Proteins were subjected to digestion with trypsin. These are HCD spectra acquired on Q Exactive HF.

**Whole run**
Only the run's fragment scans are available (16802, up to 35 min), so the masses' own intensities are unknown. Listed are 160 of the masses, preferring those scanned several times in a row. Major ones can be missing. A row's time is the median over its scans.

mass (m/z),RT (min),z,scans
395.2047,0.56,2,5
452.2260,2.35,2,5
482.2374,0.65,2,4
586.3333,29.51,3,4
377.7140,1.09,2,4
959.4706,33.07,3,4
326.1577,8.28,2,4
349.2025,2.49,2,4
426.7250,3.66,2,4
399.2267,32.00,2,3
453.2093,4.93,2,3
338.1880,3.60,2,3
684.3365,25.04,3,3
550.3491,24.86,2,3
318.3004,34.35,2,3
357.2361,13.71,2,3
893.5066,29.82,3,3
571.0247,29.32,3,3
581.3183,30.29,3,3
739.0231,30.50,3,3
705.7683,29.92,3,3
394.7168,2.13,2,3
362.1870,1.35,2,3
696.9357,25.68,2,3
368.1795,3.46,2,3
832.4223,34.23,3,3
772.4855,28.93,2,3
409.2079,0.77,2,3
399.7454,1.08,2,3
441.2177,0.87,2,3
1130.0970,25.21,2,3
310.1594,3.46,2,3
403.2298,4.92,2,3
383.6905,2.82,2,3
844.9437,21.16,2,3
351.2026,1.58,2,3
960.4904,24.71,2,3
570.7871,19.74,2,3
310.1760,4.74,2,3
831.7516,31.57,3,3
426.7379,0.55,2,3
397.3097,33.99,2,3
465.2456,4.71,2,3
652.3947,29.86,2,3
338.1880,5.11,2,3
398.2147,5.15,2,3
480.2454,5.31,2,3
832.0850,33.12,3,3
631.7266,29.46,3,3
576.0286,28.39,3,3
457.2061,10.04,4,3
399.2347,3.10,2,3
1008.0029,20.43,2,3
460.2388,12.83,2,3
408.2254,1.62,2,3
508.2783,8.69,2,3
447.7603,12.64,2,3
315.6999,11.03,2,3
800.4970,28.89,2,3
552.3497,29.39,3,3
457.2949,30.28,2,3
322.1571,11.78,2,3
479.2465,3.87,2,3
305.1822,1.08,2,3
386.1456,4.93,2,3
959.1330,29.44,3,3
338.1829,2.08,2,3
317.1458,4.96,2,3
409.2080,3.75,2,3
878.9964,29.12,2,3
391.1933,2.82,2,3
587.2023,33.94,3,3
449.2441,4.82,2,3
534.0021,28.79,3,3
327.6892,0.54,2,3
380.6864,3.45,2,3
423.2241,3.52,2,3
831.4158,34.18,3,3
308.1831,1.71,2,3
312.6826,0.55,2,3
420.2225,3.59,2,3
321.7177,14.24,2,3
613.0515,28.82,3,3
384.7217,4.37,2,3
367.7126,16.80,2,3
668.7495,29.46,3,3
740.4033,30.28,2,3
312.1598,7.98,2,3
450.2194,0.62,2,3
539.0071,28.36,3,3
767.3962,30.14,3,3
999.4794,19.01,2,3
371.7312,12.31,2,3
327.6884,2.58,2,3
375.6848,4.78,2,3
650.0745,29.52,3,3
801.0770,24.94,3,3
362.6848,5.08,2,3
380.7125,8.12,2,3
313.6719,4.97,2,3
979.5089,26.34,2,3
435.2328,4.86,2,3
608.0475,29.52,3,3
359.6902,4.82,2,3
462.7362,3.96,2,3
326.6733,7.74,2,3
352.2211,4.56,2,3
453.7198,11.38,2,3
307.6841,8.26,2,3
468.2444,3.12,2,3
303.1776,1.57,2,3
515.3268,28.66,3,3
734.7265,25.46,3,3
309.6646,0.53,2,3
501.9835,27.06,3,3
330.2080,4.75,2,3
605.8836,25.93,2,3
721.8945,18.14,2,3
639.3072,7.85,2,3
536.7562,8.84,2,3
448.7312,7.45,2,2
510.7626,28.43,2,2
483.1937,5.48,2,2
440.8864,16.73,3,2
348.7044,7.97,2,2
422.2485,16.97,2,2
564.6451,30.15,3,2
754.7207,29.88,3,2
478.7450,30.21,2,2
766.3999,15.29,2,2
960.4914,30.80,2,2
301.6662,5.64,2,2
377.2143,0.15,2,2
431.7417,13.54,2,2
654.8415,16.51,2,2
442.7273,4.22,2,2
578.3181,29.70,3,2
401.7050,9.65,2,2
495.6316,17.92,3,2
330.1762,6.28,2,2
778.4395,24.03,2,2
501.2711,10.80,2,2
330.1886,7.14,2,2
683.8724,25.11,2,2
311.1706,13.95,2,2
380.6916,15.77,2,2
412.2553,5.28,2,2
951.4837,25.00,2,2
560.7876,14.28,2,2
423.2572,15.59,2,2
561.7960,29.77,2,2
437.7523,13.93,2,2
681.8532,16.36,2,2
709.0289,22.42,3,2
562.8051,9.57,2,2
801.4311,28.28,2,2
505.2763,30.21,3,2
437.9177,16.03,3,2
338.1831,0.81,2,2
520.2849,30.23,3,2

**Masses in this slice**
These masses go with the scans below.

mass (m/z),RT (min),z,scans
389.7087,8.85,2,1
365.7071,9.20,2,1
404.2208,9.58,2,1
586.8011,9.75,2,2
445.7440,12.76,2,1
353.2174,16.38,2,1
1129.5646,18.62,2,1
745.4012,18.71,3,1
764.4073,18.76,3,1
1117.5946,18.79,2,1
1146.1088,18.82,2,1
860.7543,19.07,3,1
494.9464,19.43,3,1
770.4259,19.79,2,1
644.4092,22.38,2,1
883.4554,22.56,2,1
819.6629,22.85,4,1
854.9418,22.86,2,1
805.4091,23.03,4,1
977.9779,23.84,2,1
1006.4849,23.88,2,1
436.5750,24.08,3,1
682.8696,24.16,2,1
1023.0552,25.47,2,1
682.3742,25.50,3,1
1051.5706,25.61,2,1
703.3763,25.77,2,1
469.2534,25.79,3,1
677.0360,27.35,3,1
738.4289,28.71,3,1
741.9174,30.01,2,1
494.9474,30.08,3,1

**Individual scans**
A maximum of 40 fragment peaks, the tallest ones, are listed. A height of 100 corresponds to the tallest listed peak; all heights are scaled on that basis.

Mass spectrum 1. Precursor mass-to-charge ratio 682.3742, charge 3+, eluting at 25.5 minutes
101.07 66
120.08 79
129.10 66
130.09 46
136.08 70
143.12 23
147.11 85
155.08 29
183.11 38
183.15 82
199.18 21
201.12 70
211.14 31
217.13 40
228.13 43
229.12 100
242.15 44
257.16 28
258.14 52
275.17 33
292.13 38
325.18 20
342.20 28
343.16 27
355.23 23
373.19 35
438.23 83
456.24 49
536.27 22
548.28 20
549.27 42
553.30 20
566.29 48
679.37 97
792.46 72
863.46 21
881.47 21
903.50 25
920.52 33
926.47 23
Assignments: 147.11 (y1 +K) | 275.17 (y2 +Q) | 438.23 (y3 +Y) | 566.29 (y4 +Q) | 679.37 (y5 +L) | 792.46 (y6 +L) | 920.52 (y7 +Q) | 229.12 (b2 +ID) | 342.20 (b3 +L) | 456.24 (b4 +N) | 553.30 (b5 +P) | 881.47 (b9) | 129.10 (y1-H2O) | 130.09 (y1-NH3) | 257.16 (y2-H2O) | 258.14 (y2-NH3) | 548.28 (y4-H2O) | 549.27 (y4-NH3) | 903.50 (y7-NH3) | 536.27 (b5-NH3) | 863.46 (b9-H2O) | 201.12 (a2) | 155.08 (internal-GP) | 183.15 (internal-PI-CO) | 211.14 (internal-PI) | 228.13 (internal-LN) | 242.15 (internal-QL) | 292.13 (internal-QY) | 325.18 (internal-LNP) | 343.16 (internal-DLN) | 355.23 (internal-QLL) | 373.19 (internal-PFQ) | 101.07 (Imm-Q) | 120.08 (Imm-F) | 136.08 (Imm-Y)
First choice: IDLNPIGTGPFQLLQYQK [99%]

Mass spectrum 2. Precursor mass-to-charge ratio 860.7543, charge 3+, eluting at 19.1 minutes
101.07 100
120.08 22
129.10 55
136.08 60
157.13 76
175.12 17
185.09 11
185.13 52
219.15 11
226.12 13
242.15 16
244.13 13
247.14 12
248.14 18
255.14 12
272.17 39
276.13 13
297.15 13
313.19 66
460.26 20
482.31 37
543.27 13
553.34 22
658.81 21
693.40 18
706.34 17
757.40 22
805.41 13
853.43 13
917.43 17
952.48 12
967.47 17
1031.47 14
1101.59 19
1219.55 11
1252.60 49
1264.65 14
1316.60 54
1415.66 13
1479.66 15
Assignments: 175.12 (y1 +R) | 272.17 (y2 +P) | 482.31 (y4 +PL) | 553.34 (y5 +A) | 757.40 (y7 +GM(ox)) | 917.43 (y8 +C(cam)) | 1031.47 (y9 +N) | 1219.55 (y11 +ST) | 1316.60 (y12 +P) | 658.81 (y12^2) | 1479.66 (y13 +Y) | 185.13 (b2 +AL) | 313.19 (b3 +Q) | 460.26 (b4 +F) | 1101.59 (b10) | 1264.65 (b11 +Y) | 255.14 (y2-NH3) | 693.40 (y7-CH4SO) | 853.43 (y8-CH4SO) | 967.47 (y9-CH4SO) | 1252.60 (y12-CH4SO) | 1415.66 (y13-CH4SO) | 157.13 (a2) | 185.09 (internal-PS) | 219.15 (internal-FV-CO) | 242.15 (internal-LQ) | 244.13 (internal-DK) | 247.14 (internal-FV) | 248.14 (internal-QF-CO) | 276.13 (internal-QF) | 101.07 (Imm-Q) | 120.08 (Imm-F) | 136.08 (Imm-Y)
First choice: ALQFVDADKLYPSTNC(cam)GM(ox)APLPR [99%]

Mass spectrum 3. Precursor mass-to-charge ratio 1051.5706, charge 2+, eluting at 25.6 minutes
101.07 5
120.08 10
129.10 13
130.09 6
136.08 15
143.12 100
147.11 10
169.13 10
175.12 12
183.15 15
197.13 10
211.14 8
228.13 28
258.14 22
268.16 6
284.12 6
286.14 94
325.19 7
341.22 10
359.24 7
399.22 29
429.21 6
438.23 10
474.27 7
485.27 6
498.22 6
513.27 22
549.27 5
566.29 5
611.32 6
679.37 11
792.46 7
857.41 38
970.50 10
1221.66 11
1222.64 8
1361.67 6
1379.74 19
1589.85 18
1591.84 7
Compared with scan 1, this peptide measures about 57.03 Da heavier. Shared peaks include that scan's y1, y3, y4, y5 and y6. Shifted by that mass: that scan's b2 to 286.14, b3 to 399.22, b4 to 513.27.
Assignments: 147.11 (y1 +K) | 438.23 (y3 +YQ) | 566.29 (y4 +Q) | 679.37 (y5 +L) | 792.46 (y6 +L) | 1221.66 (y10) | 1589.85 (y14) | 286.14 (b2 +(cam)-ID) | 399.22 (b3 +L) | 513.27 (b4 +N) | 129.10 (y1-H2O) | 130.09 (y1-NH3) | 549.27 (y4-NH3) | 143.12 (a1) | 258.14 (a2) | 485.27 (a4) | 183.15 (internal-PI-CO) | 211.14 (internal-PI) | 228.13 (internal-LN) | 268.16 (internal-PIG) | 325.19 (internal-LNP) | 101.07 (Imm-Q) | 120.08 (Imm-F) | 136.08 (Imm-Y)
First choice: (cam)-IDLNPIGTGPFQLLQYQK [70%]; or none of these [30%]

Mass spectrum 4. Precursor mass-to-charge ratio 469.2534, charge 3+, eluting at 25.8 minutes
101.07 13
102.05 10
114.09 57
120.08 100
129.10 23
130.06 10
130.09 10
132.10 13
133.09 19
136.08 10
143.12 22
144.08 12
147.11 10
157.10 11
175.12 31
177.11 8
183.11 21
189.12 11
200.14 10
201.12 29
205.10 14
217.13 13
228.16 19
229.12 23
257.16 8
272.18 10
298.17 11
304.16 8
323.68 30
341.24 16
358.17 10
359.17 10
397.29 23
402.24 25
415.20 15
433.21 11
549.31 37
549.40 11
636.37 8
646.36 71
Assignments: 175.12 (y1 +R) | 402.24 (y3 +NI) | 549.31 (y4 +F) | 646.36 (y5 +P) | 323.68 (y5^2) | 229.12 (b2 +EV) | 433.21 (b4 +FG) | 358.17 (b3-H2O) | 415.20 (b4-H2O) | 102.05 (a1) | 201.12 (a2) | 129.10 (internal-GV-CO) | 157.10 (internal-GV) | 205.10 (internal-FG) | 304.16 (internal-VFG) | 359.17 (internal-PFN) | 120.08 (Imm-F)
First choice: EVFGVLDPFNIR [99%]

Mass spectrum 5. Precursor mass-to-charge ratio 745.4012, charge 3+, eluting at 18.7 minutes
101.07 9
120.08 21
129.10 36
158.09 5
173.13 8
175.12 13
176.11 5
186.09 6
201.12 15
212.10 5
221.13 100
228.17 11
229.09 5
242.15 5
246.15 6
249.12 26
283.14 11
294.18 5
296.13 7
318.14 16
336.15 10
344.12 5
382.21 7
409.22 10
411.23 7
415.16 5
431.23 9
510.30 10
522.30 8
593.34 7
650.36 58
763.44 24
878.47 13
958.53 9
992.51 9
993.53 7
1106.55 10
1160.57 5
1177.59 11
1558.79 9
Assignments: 175.12 (y1 +R) | 246.15 (y2 +A) | 409.22 (y3 +Y) | 522.30 (y4 +I) | 593.34 (y5 +A) | 650.36 (y6 +G) | 763.44 (y7 +I) | 878.47 (y8 +D) | 992.51 (y9 +N) | 1106.55 (y10 +N) | 1177.59 (y11 +A) | 1558.79 (y15) | 249.12 (b2 +TF) | 336.15 (b3 +S) | 958.53 (b9) | 158.09 (y1-NH3) | 1160.57 (y11-NH3) | 318.14 (b3-H2O) | 431.23 (b4-H2O) | 221.13 (a2) | 173.13 (internal-SI-CO) | 186.09 (internal-NA) | 201.12 (internal-SI) | 212.10 (internal-PN) | 228.17 (internal-VK) | 229.09 (internal-NN) | 242.15 (internal-AVA) | 283.14 (internal-PNA) | 344.12 (internal-NND) | 382.21 (internal-PNAV) | 411.23 (internal-KPNA) | 415.16 (internal-ANND) | 120.08 (Imm-F)
First choice: TFSIVKPNAVANNDIGAIYAR [99%]

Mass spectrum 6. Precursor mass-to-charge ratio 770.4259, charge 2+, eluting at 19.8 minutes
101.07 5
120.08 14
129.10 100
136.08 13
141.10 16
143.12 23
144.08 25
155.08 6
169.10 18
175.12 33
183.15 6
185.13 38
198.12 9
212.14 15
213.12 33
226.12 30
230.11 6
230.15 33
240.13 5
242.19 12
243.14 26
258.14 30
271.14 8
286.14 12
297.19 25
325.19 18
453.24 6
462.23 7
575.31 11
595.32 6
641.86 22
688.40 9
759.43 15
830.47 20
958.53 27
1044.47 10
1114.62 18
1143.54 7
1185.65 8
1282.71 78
Assignments: 175.12 (y1 +R) | 462.23 (y4 +TAD) | 575.31 (y5 +L) | 688.40 (y6 +I) | 759.43 (y7 +A) | 830.47 (y8 +A) | 958.53 (y9 +Q) | 1114.62 (y11 +GV) | 1185.65 (y12 +A) | 1282.71 (y13 +P) | 641.86 (y13^2) | 258.14 (b2 +(cam)-VT) | 240.13 (b2-H2O) | 129.10 (a1) | 230.15 (a2) | 141.10 (internal-PA-CO) | 169.10 (internal-PA) | 185.13 (internal-AI) | 226.12 (internal-PAG) | 271.14 (internal-QAA) | 325.19 (internal-PAGV) | 453.24 (internal-PAGVQ) | 101.07 (Imm-Q)
First choice: (cam)-VTPAGVQAAILTADR [70%]; or none of these [30%]

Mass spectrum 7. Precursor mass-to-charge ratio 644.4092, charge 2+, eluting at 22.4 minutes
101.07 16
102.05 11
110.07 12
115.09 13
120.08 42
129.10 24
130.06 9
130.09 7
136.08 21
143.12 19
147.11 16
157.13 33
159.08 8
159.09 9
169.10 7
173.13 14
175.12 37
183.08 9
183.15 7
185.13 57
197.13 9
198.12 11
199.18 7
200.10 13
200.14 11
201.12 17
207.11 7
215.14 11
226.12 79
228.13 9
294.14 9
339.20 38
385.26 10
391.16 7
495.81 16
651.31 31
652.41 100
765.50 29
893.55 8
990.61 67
Assignments: 175.12 (y1 +R) | 385.26 (y3 +PL) | 652.41 (y6 +PVA) | 765.50 (y7 +L) | 893.55 (y8 +Q) | 990.61 (y9 +P) | 495.81 (y9^2) | 185.13 (b2 +AL) | 157.13 (a2) | 169.10 (internal-AP) | 197.13 (internal-PV) | 198.12 (internal-PQ-CO) | 226.12 (internal-PQ) | 339.20 (internal-LPQ) | 101.07 (Imm-Q)
First choice: ALLPQLPVAPLR [99%]

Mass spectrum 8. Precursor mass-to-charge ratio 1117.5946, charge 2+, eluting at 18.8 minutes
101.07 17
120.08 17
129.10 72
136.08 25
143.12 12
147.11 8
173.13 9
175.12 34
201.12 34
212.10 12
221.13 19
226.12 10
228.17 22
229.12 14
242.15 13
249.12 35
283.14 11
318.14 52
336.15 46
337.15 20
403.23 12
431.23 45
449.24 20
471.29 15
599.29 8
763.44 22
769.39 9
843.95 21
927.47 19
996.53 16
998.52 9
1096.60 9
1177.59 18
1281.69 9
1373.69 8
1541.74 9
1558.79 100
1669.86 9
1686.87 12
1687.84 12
Same neutral mass as scan 5, in a different charge state and at about the same time. The peaks in common include that scan's b2, b3, y1, y7, y11 and y15.
Assignments: 175.12 (y1 +R) | 763.44 (y7) | 1177.59 (y11) | 1558.79 (y15) | 843.95 (y16^2 +K) | 249.12 (b2 +TF) | 336.15 (b3 +S) | 449.24 (b4 +I) | 1669.86 (y16-NH3) | 318.14 (b3-H2O) | 431.23 (b4-H2O) | 221.13 (a2) | 173.13 (internal-SI-CO) | 201.12 (internal-SI) | 212.10 (internal-PN) | 228.17 (internal-VK) | 229.12 (internal-DI) | 242.15 (internal-AVA) | 283.14 (internal-PNA) | 120.08 (Imm-F) | 136.08 (Imm-Y)
First choice: TFSIVKPNAVANNDIGAIYAR [90%]

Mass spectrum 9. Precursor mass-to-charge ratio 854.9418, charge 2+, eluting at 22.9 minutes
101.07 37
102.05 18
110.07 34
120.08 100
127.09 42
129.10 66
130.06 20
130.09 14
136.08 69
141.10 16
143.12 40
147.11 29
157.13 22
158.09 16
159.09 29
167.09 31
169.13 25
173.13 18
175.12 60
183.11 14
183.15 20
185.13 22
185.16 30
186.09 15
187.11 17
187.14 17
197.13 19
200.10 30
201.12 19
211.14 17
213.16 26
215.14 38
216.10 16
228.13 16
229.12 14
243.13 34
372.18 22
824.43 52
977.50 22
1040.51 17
Assignments: 175.12 (y1 +R) | 824.43 (y6) | 1040.51 (y8 +TD) | 243.13 (b2 +LE) | 372.18 (b3 +E) | 158.09 (y1-NH3) | 215.14 (a2) | 102.05 (Imm-E) | 120.08 (Imm-F) | 136.08 (Imm-Y)
First choice: LEEIALTDPYFIER [90%]

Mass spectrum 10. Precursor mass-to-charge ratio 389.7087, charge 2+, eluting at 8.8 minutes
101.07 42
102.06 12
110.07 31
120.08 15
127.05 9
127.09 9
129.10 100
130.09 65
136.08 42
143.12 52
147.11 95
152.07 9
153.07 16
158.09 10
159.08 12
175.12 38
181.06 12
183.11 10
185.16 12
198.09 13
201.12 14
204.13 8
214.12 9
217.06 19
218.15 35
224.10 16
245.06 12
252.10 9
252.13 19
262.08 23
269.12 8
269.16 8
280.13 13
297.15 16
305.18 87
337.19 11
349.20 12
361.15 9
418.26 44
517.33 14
Assignments: 147.11 (y1 +K) | 218.15 (y2 +A) | 305.18 (y3 +S) | 418.26 (y4 +I) | 517.33 (y5 +V) | 262.08 (b2 +M(ox)N) | 361.15 (b3 +V) | 129.10 (y1-H2O) | 130.09 (y1-NH3) | 201.12 (y2-NH3) | 198.09 (b2-CH4SO) | 245.06 (b2-NH3) | 297.15 (b3-CH4SO) | 159.08 (internal-SA) | 214.12 (internal-NV)
First choice: M(ox)NVISAK [99%]

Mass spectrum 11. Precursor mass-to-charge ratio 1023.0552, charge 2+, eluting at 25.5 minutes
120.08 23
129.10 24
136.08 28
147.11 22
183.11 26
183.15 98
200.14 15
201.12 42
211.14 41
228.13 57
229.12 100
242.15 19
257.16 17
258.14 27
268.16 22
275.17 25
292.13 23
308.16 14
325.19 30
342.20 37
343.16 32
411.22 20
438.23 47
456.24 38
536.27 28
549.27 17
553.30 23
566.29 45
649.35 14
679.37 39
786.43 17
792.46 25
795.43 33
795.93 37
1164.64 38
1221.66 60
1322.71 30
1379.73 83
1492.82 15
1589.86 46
Same neutral mass as scan 1, in a different charge state and at about the same time. Recurring here: that scan's b4, b5, y1, y2, y3, y4, y5 and y6.
Assignments: 147.11 (y1 +K) | 275.17 (y2 +Q) | 438.23 (y3 +Y) | 566.29 (y4 +Q) | 679.37 (y5 +L) | 792.46 (y6 +L) | 1164.64 (y9 +PFQ) | 1221.66 (y10 +G) | 1322.71 (y11 +T) | 1379.73 (y12 +G) | 1589.86 (y14 +PI) | 795.43 (y14^2) | 229.12 (b2 +ID) | 342.20 (b3 +L) | 456.24 (b4 +N) | 553.30 (b5 +P) | 129.10 (y1-H2O) | 257.16 (y2-H2O) | 258.14 (y2-NH3) | 549.27 (y4-NH3) | 786.43 (y14-H2O^2) | 536.27 (b5-NH3) | 649.35 (b6-NH3) | 201.12 (a2) | 183.15 (internal-PI-CO) | 200.14 (internal-LN-CO) | 211.14 (internal-PI) | 228.13 (internal-LN) | 242.15 (internal-QL) | 268.16 (internal-PIG) | 292.13 (internal-QY) | 325.19 (internal-LNP) | 343.16 (internal-DLN) | 120.08 (Imm-F) | 136.08 (Imm-Y) | 795.93 (y14^2+i)
First choice: IDLNPIGTGPFQLLQYQK [99%]

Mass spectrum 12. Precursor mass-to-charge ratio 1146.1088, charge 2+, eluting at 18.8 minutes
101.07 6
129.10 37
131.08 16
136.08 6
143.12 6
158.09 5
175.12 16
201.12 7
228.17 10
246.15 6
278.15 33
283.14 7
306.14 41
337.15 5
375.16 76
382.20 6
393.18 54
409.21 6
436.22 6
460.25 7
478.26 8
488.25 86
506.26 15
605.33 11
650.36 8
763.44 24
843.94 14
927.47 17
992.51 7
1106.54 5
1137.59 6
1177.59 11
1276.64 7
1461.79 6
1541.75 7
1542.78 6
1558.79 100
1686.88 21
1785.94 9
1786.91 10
Compared with scan 5, this peptide measures about 57.02 Da heavier. Shared peaks include that scan's y2, y3, y6, y7, y9, y10, y11 and y15. Moved by the same mass: that scan's b2 to 306.14, b3 to 393.18.
Assignments: 175.12 (y1 +R) | 246.15 (y2 +A) | 409.21 (y3 +Y) | 650.36 (y6 +GAI) | 763.44 (y7 +I) | 992.51 (y9 +ND) | 1106.54 (y10 +N) | 1177.59 (y11 +A) | 1276.64 (y12 +V) | 1558.79 (y15 +PNA) | 1686.88 (y16 +K) | 843.94 (y16^2) | 1785.94 (y17 +V) | 306.14 (b2 +(cam)-TF) | 393.18 (b3 +S) | 506.26 (b4 +I) | 605.33 (b5 +V) | 158.09 (y1-NH3) | 1541.75 (y15-NH3) | 375.16 (b3-H2O) | 488.25 (b4-H2O) | 131.08 (a1) | 278.15 (a2) | 478.26 (a4) | 1137.59 (prec-NH3^2) | 201.12 (internal-SI) | 228.17 (internal-VK) | 283.14 (internal-PNA) | 382.20 (internal-PNAV) | 136.08 (Imm-Y)
First choice: (cam)-TFSIVKPNAVANNDIGAIYAR [75%]; or none of these [25%]

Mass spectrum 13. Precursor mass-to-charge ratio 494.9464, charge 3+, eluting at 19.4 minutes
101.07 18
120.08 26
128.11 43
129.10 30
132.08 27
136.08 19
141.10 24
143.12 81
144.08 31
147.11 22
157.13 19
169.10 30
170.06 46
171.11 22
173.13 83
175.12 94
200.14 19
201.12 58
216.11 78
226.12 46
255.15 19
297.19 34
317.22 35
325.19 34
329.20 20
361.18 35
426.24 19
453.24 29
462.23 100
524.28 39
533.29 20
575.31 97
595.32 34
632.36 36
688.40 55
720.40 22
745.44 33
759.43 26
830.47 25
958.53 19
Assignments: 175.12 (y1 +R) | 361.18 (y3 +AD) | 462.23 (y4 +T) | 575.31 (y5 +L) | 688.40 (y6 +I) | 759.43 (y7 +A) | 830.47 (y8 +A) | 958.53 (y9 +Q) | 201.12 (b2 +VT) | 173.13 (a2) | 226.12 (internal-PAG) | 325.19 (internal-PAGV) | 453.24 (internal-PAGVQ) | 524.28 (internal-PAGVQA) | 101.07 (Imm-Q)
First choice: VTPAGVQAAILTADR [99%]

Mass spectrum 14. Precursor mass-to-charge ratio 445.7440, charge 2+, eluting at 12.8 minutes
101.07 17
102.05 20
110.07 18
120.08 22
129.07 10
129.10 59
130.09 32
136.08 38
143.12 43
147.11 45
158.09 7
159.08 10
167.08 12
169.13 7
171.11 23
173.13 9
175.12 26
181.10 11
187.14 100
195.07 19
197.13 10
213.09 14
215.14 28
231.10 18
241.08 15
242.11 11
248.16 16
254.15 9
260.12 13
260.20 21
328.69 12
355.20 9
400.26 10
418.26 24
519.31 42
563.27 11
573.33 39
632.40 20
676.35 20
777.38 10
Assignments: 147.11 (y1 +K) | 248.16 (y2 +T) | 563.27 (y5 +GEE) | 676.35 (y6 +L) | 215.14 (b2 +TL) | 129.10 (y1-H2O) | 130.09 (y1-NH3) | 197.13 (b2-H2O) | 187.14 (a2) | 102.05 (Imm-E)
First choice: TLLGEETK [80%]; or none of these [20%]

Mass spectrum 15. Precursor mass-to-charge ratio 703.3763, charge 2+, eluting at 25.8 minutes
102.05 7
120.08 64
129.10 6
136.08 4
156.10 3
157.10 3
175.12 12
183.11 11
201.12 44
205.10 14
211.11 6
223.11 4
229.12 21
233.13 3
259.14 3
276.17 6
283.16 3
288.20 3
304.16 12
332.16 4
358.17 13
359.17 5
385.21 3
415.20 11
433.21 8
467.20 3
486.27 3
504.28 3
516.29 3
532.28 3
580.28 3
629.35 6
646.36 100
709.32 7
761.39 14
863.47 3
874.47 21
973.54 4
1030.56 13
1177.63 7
Same neutral mass as scan 4, at another charge and at about the same time. The peaks in common include scan 4's b2, b4, y1 and y5.
Assignments: 175.12 (y1 +R) | 288.20 (y2 +I) | 646.36 (y5 +PFN) | 761.39 (y6 +D) | 874.47 (y7 +L) | 973.54 (y8 +V) | 1030.56 (y9 +G) | 1177.63 (y10 +F) | 229.12 (b2 +EV) | 433.21 (b4 +FG) | 532.28 (b5 +V) | 385.21 (y3-NH3) | 211.11 (b2-H2O) | 358.17 (b3-H2O) | 415.20 (b4-H2O) | 102.05 (a1) | 201.12 (a2) | 504.28 (a5) | 129.10 (internal-GV-CO) | 157.10 (internal-GV) | 205.10 (internal-FG) | 304.16 (internal-VFG) | 359.17 (internal-PFN) | 120.08 (Imm-F)
First choice: EVFGVLDPFNIR [99%]

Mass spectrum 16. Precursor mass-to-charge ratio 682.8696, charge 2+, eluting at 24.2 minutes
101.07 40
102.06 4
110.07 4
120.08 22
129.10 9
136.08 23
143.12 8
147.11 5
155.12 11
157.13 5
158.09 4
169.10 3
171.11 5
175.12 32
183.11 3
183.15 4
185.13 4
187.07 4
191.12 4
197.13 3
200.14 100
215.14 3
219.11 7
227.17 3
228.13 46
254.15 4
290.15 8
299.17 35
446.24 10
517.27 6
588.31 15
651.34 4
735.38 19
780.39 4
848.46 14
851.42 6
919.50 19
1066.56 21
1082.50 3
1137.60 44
Assignments: 175.12 (y1 +R) | 290.15 (y2 +D) | 588.31 (y5 +GLQ) | 735.38 (y6 +F) | 848.46 (y7 +L) | 919.50 (y8 +A) | 1066.56 (y9 +F) | 1137.60 (y10 +A) | 228.13 (b2 +(cam)-AV) | 299.17 (b3 +A) | 446.24 (b4 +F) | 517.27 (b5 +A) | 158.09 (y1-NH3) | 101.07 (a1) | 200.14 (a2) | 143.12 (internal-VA-CO) | 157.13 (internal-AL-CO) | 171.11 (internal-VA) | 185.13 (internal-AL) | 191.12 (internal-AF-CO) | 219.11 (internal-AF) | 120.08 (Imm-F)
First choice: (cam)-AVAFALFGLQDR [65%]; or none of these [35%]

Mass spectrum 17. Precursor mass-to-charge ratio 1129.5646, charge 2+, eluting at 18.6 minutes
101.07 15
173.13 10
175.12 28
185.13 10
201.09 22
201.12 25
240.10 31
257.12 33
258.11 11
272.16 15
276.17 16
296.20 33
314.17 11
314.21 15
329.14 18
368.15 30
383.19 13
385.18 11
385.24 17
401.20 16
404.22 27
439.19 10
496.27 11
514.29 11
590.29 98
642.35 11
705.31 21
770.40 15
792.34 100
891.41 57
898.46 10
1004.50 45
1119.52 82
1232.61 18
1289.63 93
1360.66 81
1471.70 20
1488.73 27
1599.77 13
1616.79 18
Assignments: 175.12 (y1 +R) | 276.17 (y2 +T) | 404.22 (y3 +Q) | 590.29 (y5 +GE) | 705.31 (y6 +D) | 792.34 (y7 +S) | 891.41 (y8 +V) | 1004.50 (y9 +I) | 1119.52 (y10 +D) | 1232.61 (y11 +I) | 1289.63 (y12 +G) | 1360.66 (y13 +A) | 1488.73 (y14 +Q) | 1616.79 (y15 +Q) | 201.12 (b2 +LS) | 314.21 (b3 +L) | 385.24 (b4 +A) | 514.29 (b5 +E) | 642.35 (b6 +Q) | 770.40 (b7 +Q) | 898.46 (b8 +Q) | 1471.70 (y14-NH3) | 1599.77 (y15-NH3) | 296.20 (b3-H2O) | 496.27 (b5-H2O) | 173.13 (a2) | 185.13 (internal-LA) | 201.09 (internal-AE) | 240.10 (internal-EQ-H2O) | 257.12 (internal-QQ) | 258.11 (internal-EQ) | 272.16 (internal-SLA) | 314.17 (internal-LAE) | 329.14 (internal-AEQ) | 385.18 (internal-QQQ) | 401.20 (internal-SLAE) | 101.07 (Imm-Q)
First choice: LSLAEQQQAGIDIVSDGEQTR [99%]

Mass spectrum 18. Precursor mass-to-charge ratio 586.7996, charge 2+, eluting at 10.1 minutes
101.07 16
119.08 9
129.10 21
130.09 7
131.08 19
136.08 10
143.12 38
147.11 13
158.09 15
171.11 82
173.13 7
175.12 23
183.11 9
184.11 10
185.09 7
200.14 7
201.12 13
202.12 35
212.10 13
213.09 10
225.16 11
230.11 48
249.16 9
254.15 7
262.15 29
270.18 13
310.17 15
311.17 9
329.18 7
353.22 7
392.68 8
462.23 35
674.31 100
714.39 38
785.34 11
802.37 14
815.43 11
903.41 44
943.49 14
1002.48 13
Assignments: 175.12 (y1 +R) | 262.15 (y2 +S) | 462.23 (y4 +AE) | 674.31 (y6 +PD) | 802.37 (y7 +Q) | 903.41 (y8 +T) | 1002.48 (y9 +V) | 171.11 (b2 +VA) | 270.18 (b3 +V) | 158.09 (y1-NH3) | 785.34 (y7-NH3) | 392.68 (y7-H2O^2) | 353.22 (b4-H2O) | 143.12 (a2) | 173.13 (internal-VT-CO) | 183.11 (internal-VT-H2O) | 185.09 (internal-PD-CO) | 201.12 (internal-VT) | 202.12 (internal-TQ-CO) | 212.10 (internal-TQ-H2O) | 213.09 (internal-PD) | 230.11 (internal-TQ) | 311.17 (internal-VTQ-H2O) | 329.18 (internal-VTQ) | 101.07 (Imm-Q)
First choice: VAVTQPDAESR [99%]

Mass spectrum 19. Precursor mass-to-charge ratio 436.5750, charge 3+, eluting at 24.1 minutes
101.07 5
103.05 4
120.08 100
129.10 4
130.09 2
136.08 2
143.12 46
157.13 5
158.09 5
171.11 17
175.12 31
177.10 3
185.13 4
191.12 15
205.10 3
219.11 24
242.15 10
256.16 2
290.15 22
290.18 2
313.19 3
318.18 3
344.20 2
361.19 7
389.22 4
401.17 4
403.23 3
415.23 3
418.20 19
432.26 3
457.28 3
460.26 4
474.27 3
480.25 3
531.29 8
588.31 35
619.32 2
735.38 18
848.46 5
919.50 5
Assignments: 175.12 (y1 +R) | 290.15 (y2 +D) | 418.20 (y3 +Q) | 531.29 (y4 +L) | 588.31 (y5 +G) | 735.38 (y6 +F) | 848.46 (y7 +L) | 919.50 (y8 +A) | 171.11 (b2 +AV) | 242.15 (b3 +A) | 389.22 (b4 +F) | 460.26 (b5 +A) | 158.09 (y1-NH3) | 401.17 (y3-NH3) | 143.12 (a2) | 432.26 (a5) | 157.13 (internal-AL-CO) | 177.10 (internal-FG-CO) | 185.13 (internal-AL) | 191.12 (internal-AF-CO) | 205.10 (internal-FG) | 219.11 (internal-AF) | 318.18 (internal-VAF) | 403.23 (internal-AFAL) | 101.07 (Imm-Q) | 120.08 (Imm-F)
First choice: AVAFALFGLQDR [99%]

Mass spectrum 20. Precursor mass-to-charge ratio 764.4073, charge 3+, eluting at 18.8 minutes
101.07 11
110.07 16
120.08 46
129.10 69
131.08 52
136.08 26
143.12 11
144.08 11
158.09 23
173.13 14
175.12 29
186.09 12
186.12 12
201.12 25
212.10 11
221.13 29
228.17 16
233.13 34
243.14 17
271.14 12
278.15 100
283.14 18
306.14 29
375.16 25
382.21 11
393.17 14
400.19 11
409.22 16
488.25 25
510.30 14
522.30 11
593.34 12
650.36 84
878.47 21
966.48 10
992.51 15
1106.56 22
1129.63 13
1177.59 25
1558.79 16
Relative to scan 5, the neutral mass is about 57.02 Da heavier. Recurring here: that scan's y4, y5, y6, y8, y9, y10, y11 and y15. Shifted by that mass: scan 5's b2 to 306.14, b3 to 393.17.
Assignments: 175.12 (y1 +R) | 409.22 (y3 +YA) | 522.30 (y4 +I) | 593.34 (y5 +A) | 650.36 (y6 +G) | 878.47 (y8 +DI) | 992.51 (y9 +N) | 1106.56 (y10 +N) | 1177.59 (y11 +A) | 1558.79 (y15) | 306.14 (b2 +(cam)-TF) | 393.17 (b3 +S) | 158.09 (y1-NH3) | 375.16 (b3-H2O) | 488.25 (b4-H2O) | 131.08 (a1) | 278.15 (a2) | 173.13 (internal-SI-CO) | 186.09 (internal-NA) | 201.12 (internal-SI) | 212.10 (internal-PN) | 228.17 (internal-VK) | 283.14 (internal-PNA) | 382.21 (internal-PNAV) | 120.08 (Imm-F) | 136.08 (Imm-Y)
First choice: (cam)-TFSIVKPNAVANNDIGAIYAR [75%]; or none of these [25%]

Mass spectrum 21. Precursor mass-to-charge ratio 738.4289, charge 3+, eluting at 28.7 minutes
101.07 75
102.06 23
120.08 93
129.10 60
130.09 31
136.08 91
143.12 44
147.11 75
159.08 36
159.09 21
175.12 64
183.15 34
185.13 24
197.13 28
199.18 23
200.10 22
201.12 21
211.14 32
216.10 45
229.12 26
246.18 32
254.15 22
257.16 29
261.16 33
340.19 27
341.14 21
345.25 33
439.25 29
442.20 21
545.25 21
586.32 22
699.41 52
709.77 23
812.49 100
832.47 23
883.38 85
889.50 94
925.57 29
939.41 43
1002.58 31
Assignments: 147.11 (y1 +K) | 246.18 (y2 +V) | 345.25 (y3 +V) | 832.47 (y8) | 889.50 (y9 +G) | 1002.58 (y10 +L) | 211.14 (b2 +LP) | 699.41 (b6) | 812.49 (b7 +L) | 925.57 (b8 +I) | 129.10 (y1-H2O) | 130.09 (y1-NH3) | 183.15 (a2) | 159.08 (internal-AS) | 185.13 (internal-IA) | 201.12 (internal-EV-CO) | 216.10 (internal-SQ) | 229.12 (internal-EV) | 261.16 (internal-FL) | 340.19 (internal-PIE) | 439.25 (internal-PIEV) | 586.32 (internal-PIEVF) | 101.07 (Imm-Q) | 102.06 (Imm-E) | 120.08 (Imm-F)
First choice: LPIEVFLIASQLGSSEALVVK [99%]

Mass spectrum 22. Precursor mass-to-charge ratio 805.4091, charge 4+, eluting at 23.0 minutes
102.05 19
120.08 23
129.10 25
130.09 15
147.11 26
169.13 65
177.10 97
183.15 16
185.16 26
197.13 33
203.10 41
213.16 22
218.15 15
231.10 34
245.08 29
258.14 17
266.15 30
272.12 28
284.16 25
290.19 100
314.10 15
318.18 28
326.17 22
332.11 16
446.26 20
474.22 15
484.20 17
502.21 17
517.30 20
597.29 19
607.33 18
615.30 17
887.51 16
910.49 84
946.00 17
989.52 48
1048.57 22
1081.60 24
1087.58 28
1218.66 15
Assignments: 147.11 (y1 +K) | 446.26 (y4 +GLE) | 517.30 (y5 +A) | 887.51 (y9) | 1081.60 (y11 +GH) | 1218.66 (y12 +H) | 910.49 (y17^2) | 607.33 (y17^3) | 946.00 (y18^2 +A) | 989.52 (y19^2 +S) | 1087.58 (y21^2 +PV) | 231.10 (b2 +TE) | 502.21 (b5 +DGV) | 615.30 (b6 +L) | 129.10 (y1-H2O) | 130.09 (y1-NH3) | 258.14 (y2-H2O) | 484.20 (b5-H2O) | 597.29 (b6-H2O) | 203.10 (a2) | 474.22 (a5) | 169.13 (internal-PV-CO) | 185.16 (internal-VL-CO) | 197.13 (internal-PV) | 213.16 (internal-VL) | 245.08 (internal-ED) | 266.15 (internal-SPV-H2O) | 272.12 (internal-DGV) | 284.16 (internal-SPV) | 314.10 (internal-DES-H2O) | 326.17 (internal-PLD) | 332.11 (internal-DES) | 102.05 (Imm-E)
First choice: TEDGVLVDESPVSAPLDYLHGHGSLIAGLEK [90%]

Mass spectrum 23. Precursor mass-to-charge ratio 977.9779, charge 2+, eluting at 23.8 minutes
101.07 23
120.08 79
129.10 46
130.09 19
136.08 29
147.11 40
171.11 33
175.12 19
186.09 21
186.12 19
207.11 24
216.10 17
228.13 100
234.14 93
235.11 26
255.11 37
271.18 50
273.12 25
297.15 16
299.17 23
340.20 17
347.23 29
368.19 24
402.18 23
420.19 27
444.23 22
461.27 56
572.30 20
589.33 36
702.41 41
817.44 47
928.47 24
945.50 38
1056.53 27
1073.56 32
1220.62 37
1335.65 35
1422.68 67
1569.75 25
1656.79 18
Assignments: 147.11 (y1 +K) | 234.14 (y2 +S) | 347.23 (y3 +L) | 461.27 (y4 +N) | 589.33 (y5 +Q) | 702.41 (y6 +L) | 817.44 (y7 +D) | 945.50 (y8 +Q) | 1073.56 (y9 +Q) | 1220.62 (y10 +F) | 1335.65 (y11 +D) | 1422.68 (y12 +S) | 1569.75 (y13 +F) | 1656.79 (y14 +S) | 171.11 (b2 +IG) | 228.13 (b3 +G) | 299.17 (b4 +A) | 129.10 (y1-H2O) | 130.09 (y1-NH3) | 572.30 (y5-NH3) | 928.47 (y8-NH3) | 1056.53 (y9-NH3) | 368.19 (b5-H2O) | 271.18 (a4) | 186.09 (internal-GGA) | 207.11 (internal-SF-CO) | 216.10 (internal-GAS) | 235.11 (internal-SF) | 273.12 (internal-GGAS) | 101.07 (Imm-Q) | 120.08 (Imm-F)
First choice: IGGASFSDFQQDLQNLSK [99%]

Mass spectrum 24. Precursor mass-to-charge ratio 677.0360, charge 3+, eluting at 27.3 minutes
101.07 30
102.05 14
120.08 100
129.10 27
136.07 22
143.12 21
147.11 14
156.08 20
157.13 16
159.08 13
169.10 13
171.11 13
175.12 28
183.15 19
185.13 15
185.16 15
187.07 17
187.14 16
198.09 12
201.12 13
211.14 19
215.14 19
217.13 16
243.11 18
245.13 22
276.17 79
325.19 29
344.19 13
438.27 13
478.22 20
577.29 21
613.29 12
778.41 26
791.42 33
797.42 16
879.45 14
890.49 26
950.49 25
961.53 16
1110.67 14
Assignments: 175.12 (y1 +R) | 276.17 (y2 +T) | 478.22 (y4 +SD) | 577.29 (y5 +V) | 791.42 (y7 +LT) | 890.49 (y8 +V) | 961.53 (y9 +A) | 187.07 (b2 +AD) | 613.29 (b6-H2O) | 159.08 (a2) | 143.12 (internal-AV-CO) | 157.13 (internal-IA-CO) | 171.11 (internal-AV) | 183.15 (internal-PL-CO) | 185.13 (internal-IA) | 187.14 (internal-LT-CO) | 201.12 (internal-TV) | 211.14 (internal-PL) | 215.14 (internal-LT) | 217.13 (internal-PF-CO) | 245.13 (internal-PF) | 325.19 (internal-PLN) | 344.19 (internal-PFV) | 438.27 (internal-PLNI) | 120.08 (Imm-F)
First choice: ADTPFVPLNIAVLTVSDTR [90%]

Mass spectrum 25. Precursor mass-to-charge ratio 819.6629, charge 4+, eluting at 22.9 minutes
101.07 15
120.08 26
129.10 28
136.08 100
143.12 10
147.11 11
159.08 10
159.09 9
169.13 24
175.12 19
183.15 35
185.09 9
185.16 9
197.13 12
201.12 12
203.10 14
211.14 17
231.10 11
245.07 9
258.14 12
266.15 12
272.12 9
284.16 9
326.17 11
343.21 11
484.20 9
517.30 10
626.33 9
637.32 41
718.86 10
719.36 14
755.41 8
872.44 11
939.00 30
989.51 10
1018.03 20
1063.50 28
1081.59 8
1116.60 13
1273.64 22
Assignments: 147.11 (y1 +K) | 517.30 (y5) | 1081.59 (y11) | 939.00 (y17^2) | 626.33 (y17^3) | 1018.03 (y19^2 +SA) | 231.10 (b2 +TE) | 129.10 (y1-H2O) | 258.14 (y2-H2O) | 484.20 (b5-H2O) | 203.10 (a2) | 266.15 (internal-SPV-H2O) | 272.12 (internal-DGV) | 284.16 (internal-SPV) | 326.17 (internal-PLD) | 136.08 (Imm-Y)
First choice: TEDGVLVDESPVSAPLDYLH(cam)GHGSLIAGLEK [25%]; or TEDGVLVDESPVSAPLDYLHGH(cam)GSLIAGLEK [10%]; or none of these [65%]
Same sequence; the site is what is uncertain.

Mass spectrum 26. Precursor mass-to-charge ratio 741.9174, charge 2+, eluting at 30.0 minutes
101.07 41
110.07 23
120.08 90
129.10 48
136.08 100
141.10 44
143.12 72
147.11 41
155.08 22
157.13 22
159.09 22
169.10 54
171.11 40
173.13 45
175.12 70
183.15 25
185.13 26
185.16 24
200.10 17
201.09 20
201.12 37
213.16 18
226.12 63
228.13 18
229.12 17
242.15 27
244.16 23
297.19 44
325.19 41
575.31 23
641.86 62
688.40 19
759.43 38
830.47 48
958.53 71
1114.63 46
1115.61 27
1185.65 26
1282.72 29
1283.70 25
Same neutral mass as scan 13, at another charge, but 11 min later. Shared peaks include scan 13's b2, y1, y5, y6, y7, y8 and y9.
Assignments: 175.12 (y1 +R) | 575.31 (y5) | 688.40 (y6 +I) | 759.43 (y7 +A) | 830.47 (y8 +A) | 958.53 (y9 +Q) | 1114.63 (y11 +GV) | 1185.65 (y12 +A) | 1282.72 (y13 +P) | 641.86 (y13^2) | 201.12 (b2 +VT) | 173.13 (a2) | 226.12 (internal-PAG) | 228.13 (internal-AGV) | 325.19 (internal-PAGV) | 101.07 (Imm-Q)
First choice: VTPAGVQAAILTADR [99%]

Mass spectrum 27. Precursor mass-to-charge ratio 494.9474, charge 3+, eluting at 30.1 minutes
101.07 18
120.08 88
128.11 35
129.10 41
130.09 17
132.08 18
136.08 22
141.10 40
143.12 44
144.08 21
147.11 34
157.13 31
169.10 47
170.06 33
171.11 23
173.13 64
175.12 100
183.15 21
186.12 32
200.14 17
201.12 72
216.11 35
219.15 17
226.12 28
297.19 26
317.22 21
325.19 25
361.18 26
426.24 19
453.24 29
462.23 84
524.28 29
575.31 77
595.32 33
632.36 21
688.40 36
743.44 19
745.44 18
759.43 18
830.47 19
The same neutral mass as scan 26, in a different charge state and at about the same time. Shared peaks include scan 26's b2, y1, y5, y6, y7 and y8.
Assignments: 175.12 (y1 +R) | 361.18 (y3 +AD) | 462.23 (y4 +T) | 575.31 (y5 +L) | 688.40 (y6 +I) | 759.43 (y7 +A) | 830.47 (y8 +A) | 201.12 (b2 +VT) | 173.13 (a2) | 226.12 (internal-PAG) | 325.19 (internal-PAGV) | 453.24 (internal-PAGVQ) | 524.28 (internal-PAGVQA) | 101.07 (Imm-Q)
First choice: VTPAGVQAAILTADR [99%]

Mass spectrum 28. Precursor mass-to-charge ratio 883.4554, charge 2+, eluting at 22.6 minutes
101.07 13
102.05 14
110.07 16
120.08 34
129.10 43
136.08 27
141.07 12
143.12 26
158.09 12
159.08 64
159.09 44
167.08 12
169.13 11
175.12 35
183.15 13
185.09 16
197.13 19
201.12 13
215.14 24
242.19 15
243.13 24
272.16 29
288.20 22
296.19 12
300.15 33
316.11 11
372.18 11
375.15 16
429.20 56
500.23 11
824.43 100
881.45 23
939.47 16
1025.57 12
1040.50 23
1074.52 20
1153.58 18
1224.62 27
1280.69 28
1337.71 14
Compared with scan 9, the neutral mass is about 57.03 Da heavier. The peaks in common include that scan's y1, y6 and y8. Moved by the same mass: that scan's b2 to 300.15, b3 to 429.20.
Assignments: 175.12 (y1 +R) | 824.43 (y6) | 1040.50 (y8 +TD) | 1153.58 (y9 +L) | 1224.62 (y10 +A) | 1337.71 (y11 +I) | 300.15 (b2 +(cam)-LE) | 429.20 (b3 +E) | 158.09 (y1-NH3) | 143.12 (a1) | 272.16 (a2) | 197.13 (internal-LT-H2O) | 215.14 (internal-LT) | 243.13 (internal-EI) | 372.18 (internal-EEI) | 102.05 (Imm-E) | 120.08 (Imm-F) | 136.08 (Imm-Y)
First choice: (cam)-LEEIALTDPYFIER [55%]; or LE(cam)EIALTDPYFIER [10%]; or LEE(cam)IALTDPYFIER [5%]; or none of these [30%]
Same sequence; the site is what is uncertain.

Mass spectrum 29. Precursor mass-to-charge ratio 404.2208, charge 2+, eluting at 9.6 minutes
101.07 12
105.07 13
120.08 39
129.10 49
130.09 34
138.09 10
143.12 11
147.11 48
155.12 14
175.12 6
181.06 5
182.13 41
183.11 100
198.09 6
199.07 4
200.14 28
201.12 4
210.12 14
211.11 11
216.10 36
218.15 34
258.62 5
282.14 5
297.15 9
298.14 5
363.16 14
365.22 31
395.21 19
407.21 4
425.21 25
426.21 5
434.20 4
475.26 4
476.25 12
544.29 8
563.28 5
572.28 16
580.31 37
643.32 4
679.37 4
Assignments: 147.11 (y1 +K) | 218.15 (y2 +A) | 365.22 (y3 +F) | 580.31 (y5 +SQ) | 679.37 (y6 +V) | 129.10 (y1-H2O) | 130.09 (y1-NH3) | 201.12 (y2-NH3) | 475.26 (y4-H2O) | 476.25 (y4-NH3) | 563.28 (y5-NH3) | 282.14 (y5-NH3^2) | 210.12 (b2-H2O) | 211.11 (b2-NH3) | 297.15 (b3-H2O) | 298.14 (b3-NH3) | 425.21 (b4-H2O) | 572.28 (b5-H2O) | 643.32 (b6-H2O) | 101.07 (a1) | 200.14 (a2) | 395.21 (prec-H2O^2) | 198.09 (internal-SQ-H2O) | 216.10 (internal-SQ) | 363.16 (internal-SQF) | 434.20 (internal-SQFA) | 120.08 (Imm-F)
First choice: QVSQFAK [99%]

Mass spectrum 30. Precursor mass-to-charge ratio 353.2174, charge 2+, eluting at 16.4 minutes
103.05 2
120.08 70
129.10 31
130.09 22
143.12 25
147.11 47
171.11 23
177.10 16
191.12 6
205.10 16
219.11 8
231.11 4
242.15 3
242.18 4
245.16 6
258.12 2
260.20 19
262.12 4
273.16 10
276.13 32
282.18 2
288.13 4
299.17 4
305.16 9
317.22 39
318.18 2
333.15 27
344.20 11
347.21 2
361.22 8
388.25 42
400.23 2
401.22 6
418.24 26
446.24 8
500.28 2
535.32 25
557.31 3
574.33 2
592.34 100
Assignments: 147.11 (y1 +K) | 260.20 (y2 +L) | 317.22 (y3 +G) | 388.25 (y4 +A) | 535.32 (y5 +F) | 592.34 (y6 +G) | 171.11 (b2 +LG) | 318.18 (b3 +F) | 446.24 (b5 +AG) | 129.10 (y1-H2O) | 130.09 (y1-NH3) | 242.18 (y2-H2O) | 143.12 (a2) | 418.24 (a5) | 177.10 (internal-GF-CO) | 191.12 (internal-FA-CO) | 205.10 (internal-GF) | 219.11 (internal-FA) | 242.15 (internal-AGL) | 276.13 (internal-GFA) | 333.15 (internal-GFAG) | 120.08 (Imm-F)
First choice: LGFAGLK [95%]

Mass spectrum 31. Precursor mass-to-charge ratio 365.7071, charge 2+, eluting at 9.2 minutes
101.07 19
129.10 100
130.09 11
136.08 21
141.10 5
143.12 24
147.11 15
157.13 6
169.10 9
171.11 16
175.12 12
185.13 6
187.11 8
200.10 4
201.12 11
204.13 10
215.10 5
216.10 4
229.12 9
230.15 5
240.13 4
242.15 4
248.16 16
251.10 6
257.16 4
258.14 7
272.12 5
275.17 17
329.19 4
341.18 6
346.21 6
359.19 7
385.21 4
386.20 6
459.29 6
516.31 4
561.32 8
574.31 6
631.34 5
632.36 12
Assignments: 147.11 (y1 +K) | 204.13 (y2 +G) | 275.17 (y3 +A) | 346.21 (y4 +A) | 516.31 (y6 +VA) | 631.34 (y7 +D) | 215.10 (b2 +VD) | 129.10 (y1-H2O) | 130.09 (y1-NH3) | 257.16 (y3-H2O) | 258.14 (y3-NH3) | 187.11 (a2) | 200.10 (internal-AAG) | 242.15 (internal-VAA)
First choice: VDVAAAGK [90%]; or PSSLAQK [10%]
Another sequence also explains some of the peaks.

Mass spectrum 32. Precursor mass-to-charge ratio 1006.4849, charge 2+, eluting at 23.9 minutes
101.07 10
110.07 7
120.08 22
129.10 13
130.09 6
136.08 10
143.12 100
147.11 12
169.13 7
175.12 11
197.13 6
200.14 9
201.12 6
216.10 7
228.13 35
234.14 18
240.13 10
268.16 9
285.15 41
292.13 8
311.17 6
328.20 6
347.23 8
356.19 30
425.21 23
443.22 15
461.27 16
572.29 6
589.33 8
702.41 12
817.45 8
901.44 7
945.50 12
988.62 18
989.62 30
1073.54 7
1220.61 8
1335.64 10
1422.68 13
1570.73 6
Relative to scan 23, the neutral mass is about 57.01 Da heavier. The peaks in common include scan 23's y4, y5, y6, y7, y8, y10, y11 and y12. Moved by the same mass: scan 23's b2 to 228.13, b3 to 285.15, b4 to 356.19.
Assignments: 147.11 (y1 +K) | 234.14 (y2 +S) | 347.23 (y3 +L) | 461.27 (y4 +N) | 589.33 (y5 +Q) | 702.41 (y6 +L) | 817.45 (y7 +D) | 945.50 (y8 +Q) | 1220.61 (y10 +FQ) | 1335.64 (y11 +D) | 1422.68 (y12 +S) | 228.13 (b2 +(cam)-IG) | 285.15 (b3 +G) | 356.19 (b4 +A) | 443.22 (b5 +S) | 129.10 (y1-H2O) | 130.09 (y1-NH3) | 425.21 (b5-H2O) | 143.12 (a1) | 200.14 (a2) | 328.20 (a4) | 201.12 (internal-LS) | 216.10 (internal-GAS) | 101.07 (Imm-Q) | 120.08 (Imm-F)
First choice: (cam)-IGGASFSDFQQDLQNLSK [75%]; or none of these [25%]

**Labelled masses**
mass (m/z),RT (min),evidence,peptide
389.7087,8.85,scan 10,M(ox)NVISAK
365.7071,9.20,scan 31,VDVAAAGK
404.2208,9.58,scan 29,QVSQFAK
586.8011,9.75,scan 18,VAVTQPDAESR
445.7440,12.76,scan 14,TLLGEETK (uncertain)
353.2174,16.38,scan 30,LGFAGLK
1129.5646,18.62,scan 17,LSLAEQQQAGIDIVSDGEQTR
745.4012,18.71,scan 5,TFSIVKPNAVANNDIGAIYAR
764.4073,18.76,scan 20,(cam)-TFSIVKPNAVANNDIGAIYAR (uncertain)
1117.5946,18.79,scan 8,TFSIVKPNAVANNDIGAIYAR
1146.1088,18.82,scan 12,(cam)-TFSIVKPNAVANNDIGAIYAR (uncertain)
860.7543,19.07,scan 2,ALQFVDADKLYPSTNC(cam)GM(ox)APLPR
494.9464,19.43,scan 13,VTPAGVQAAILTADR
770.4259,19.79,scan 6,(cam)-VTPAGVQAAILTADR (uncertain)
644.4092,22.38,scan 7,ALLPQLPVAPLR
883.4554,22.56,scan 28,(cam)-LEEIALTDPYFIER (uncertain)
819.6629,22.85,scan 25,TEDGVLVDESPVSAPLDYLH(cam)GHGSLIAGLEK (only a guess)
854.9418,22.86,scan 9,LEEIALTDPYFIER
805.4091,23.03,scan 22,TEDGVLVDESPVSAPLDYLHGHGSLIAGLEK
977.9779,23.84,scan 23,IGGASFSDFQQDLQNLSK
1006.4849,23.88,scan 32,(cam)-IGGASFSDFQQDLQNLSK (uncertain)
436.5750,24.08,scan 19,AVAFALFGLQDR
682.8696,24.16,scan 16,(cam)-AVAFALFGLQDR (uncertain)
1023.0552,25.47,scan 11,IDLNPIGTGPFQLLQYQK
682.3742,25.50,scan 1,IDLNPIGTGPFQLLQYQK
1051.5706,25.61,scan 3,(cam)-IDLNPIGTGPFQLLQYQK (uncertain)
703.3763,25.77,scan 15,EVFGVLDPFNIR
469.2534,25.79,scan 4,EVFGVLDPFNIR
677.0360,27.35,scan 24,ADTPFVPLNIAVLTVSDTR
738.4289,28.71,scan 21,LPIEVFLIASQLGSSEALVVK
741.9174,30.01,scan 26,VTPAGVQAAILTADR
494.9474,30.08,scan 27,VTPAGVQAAILTADR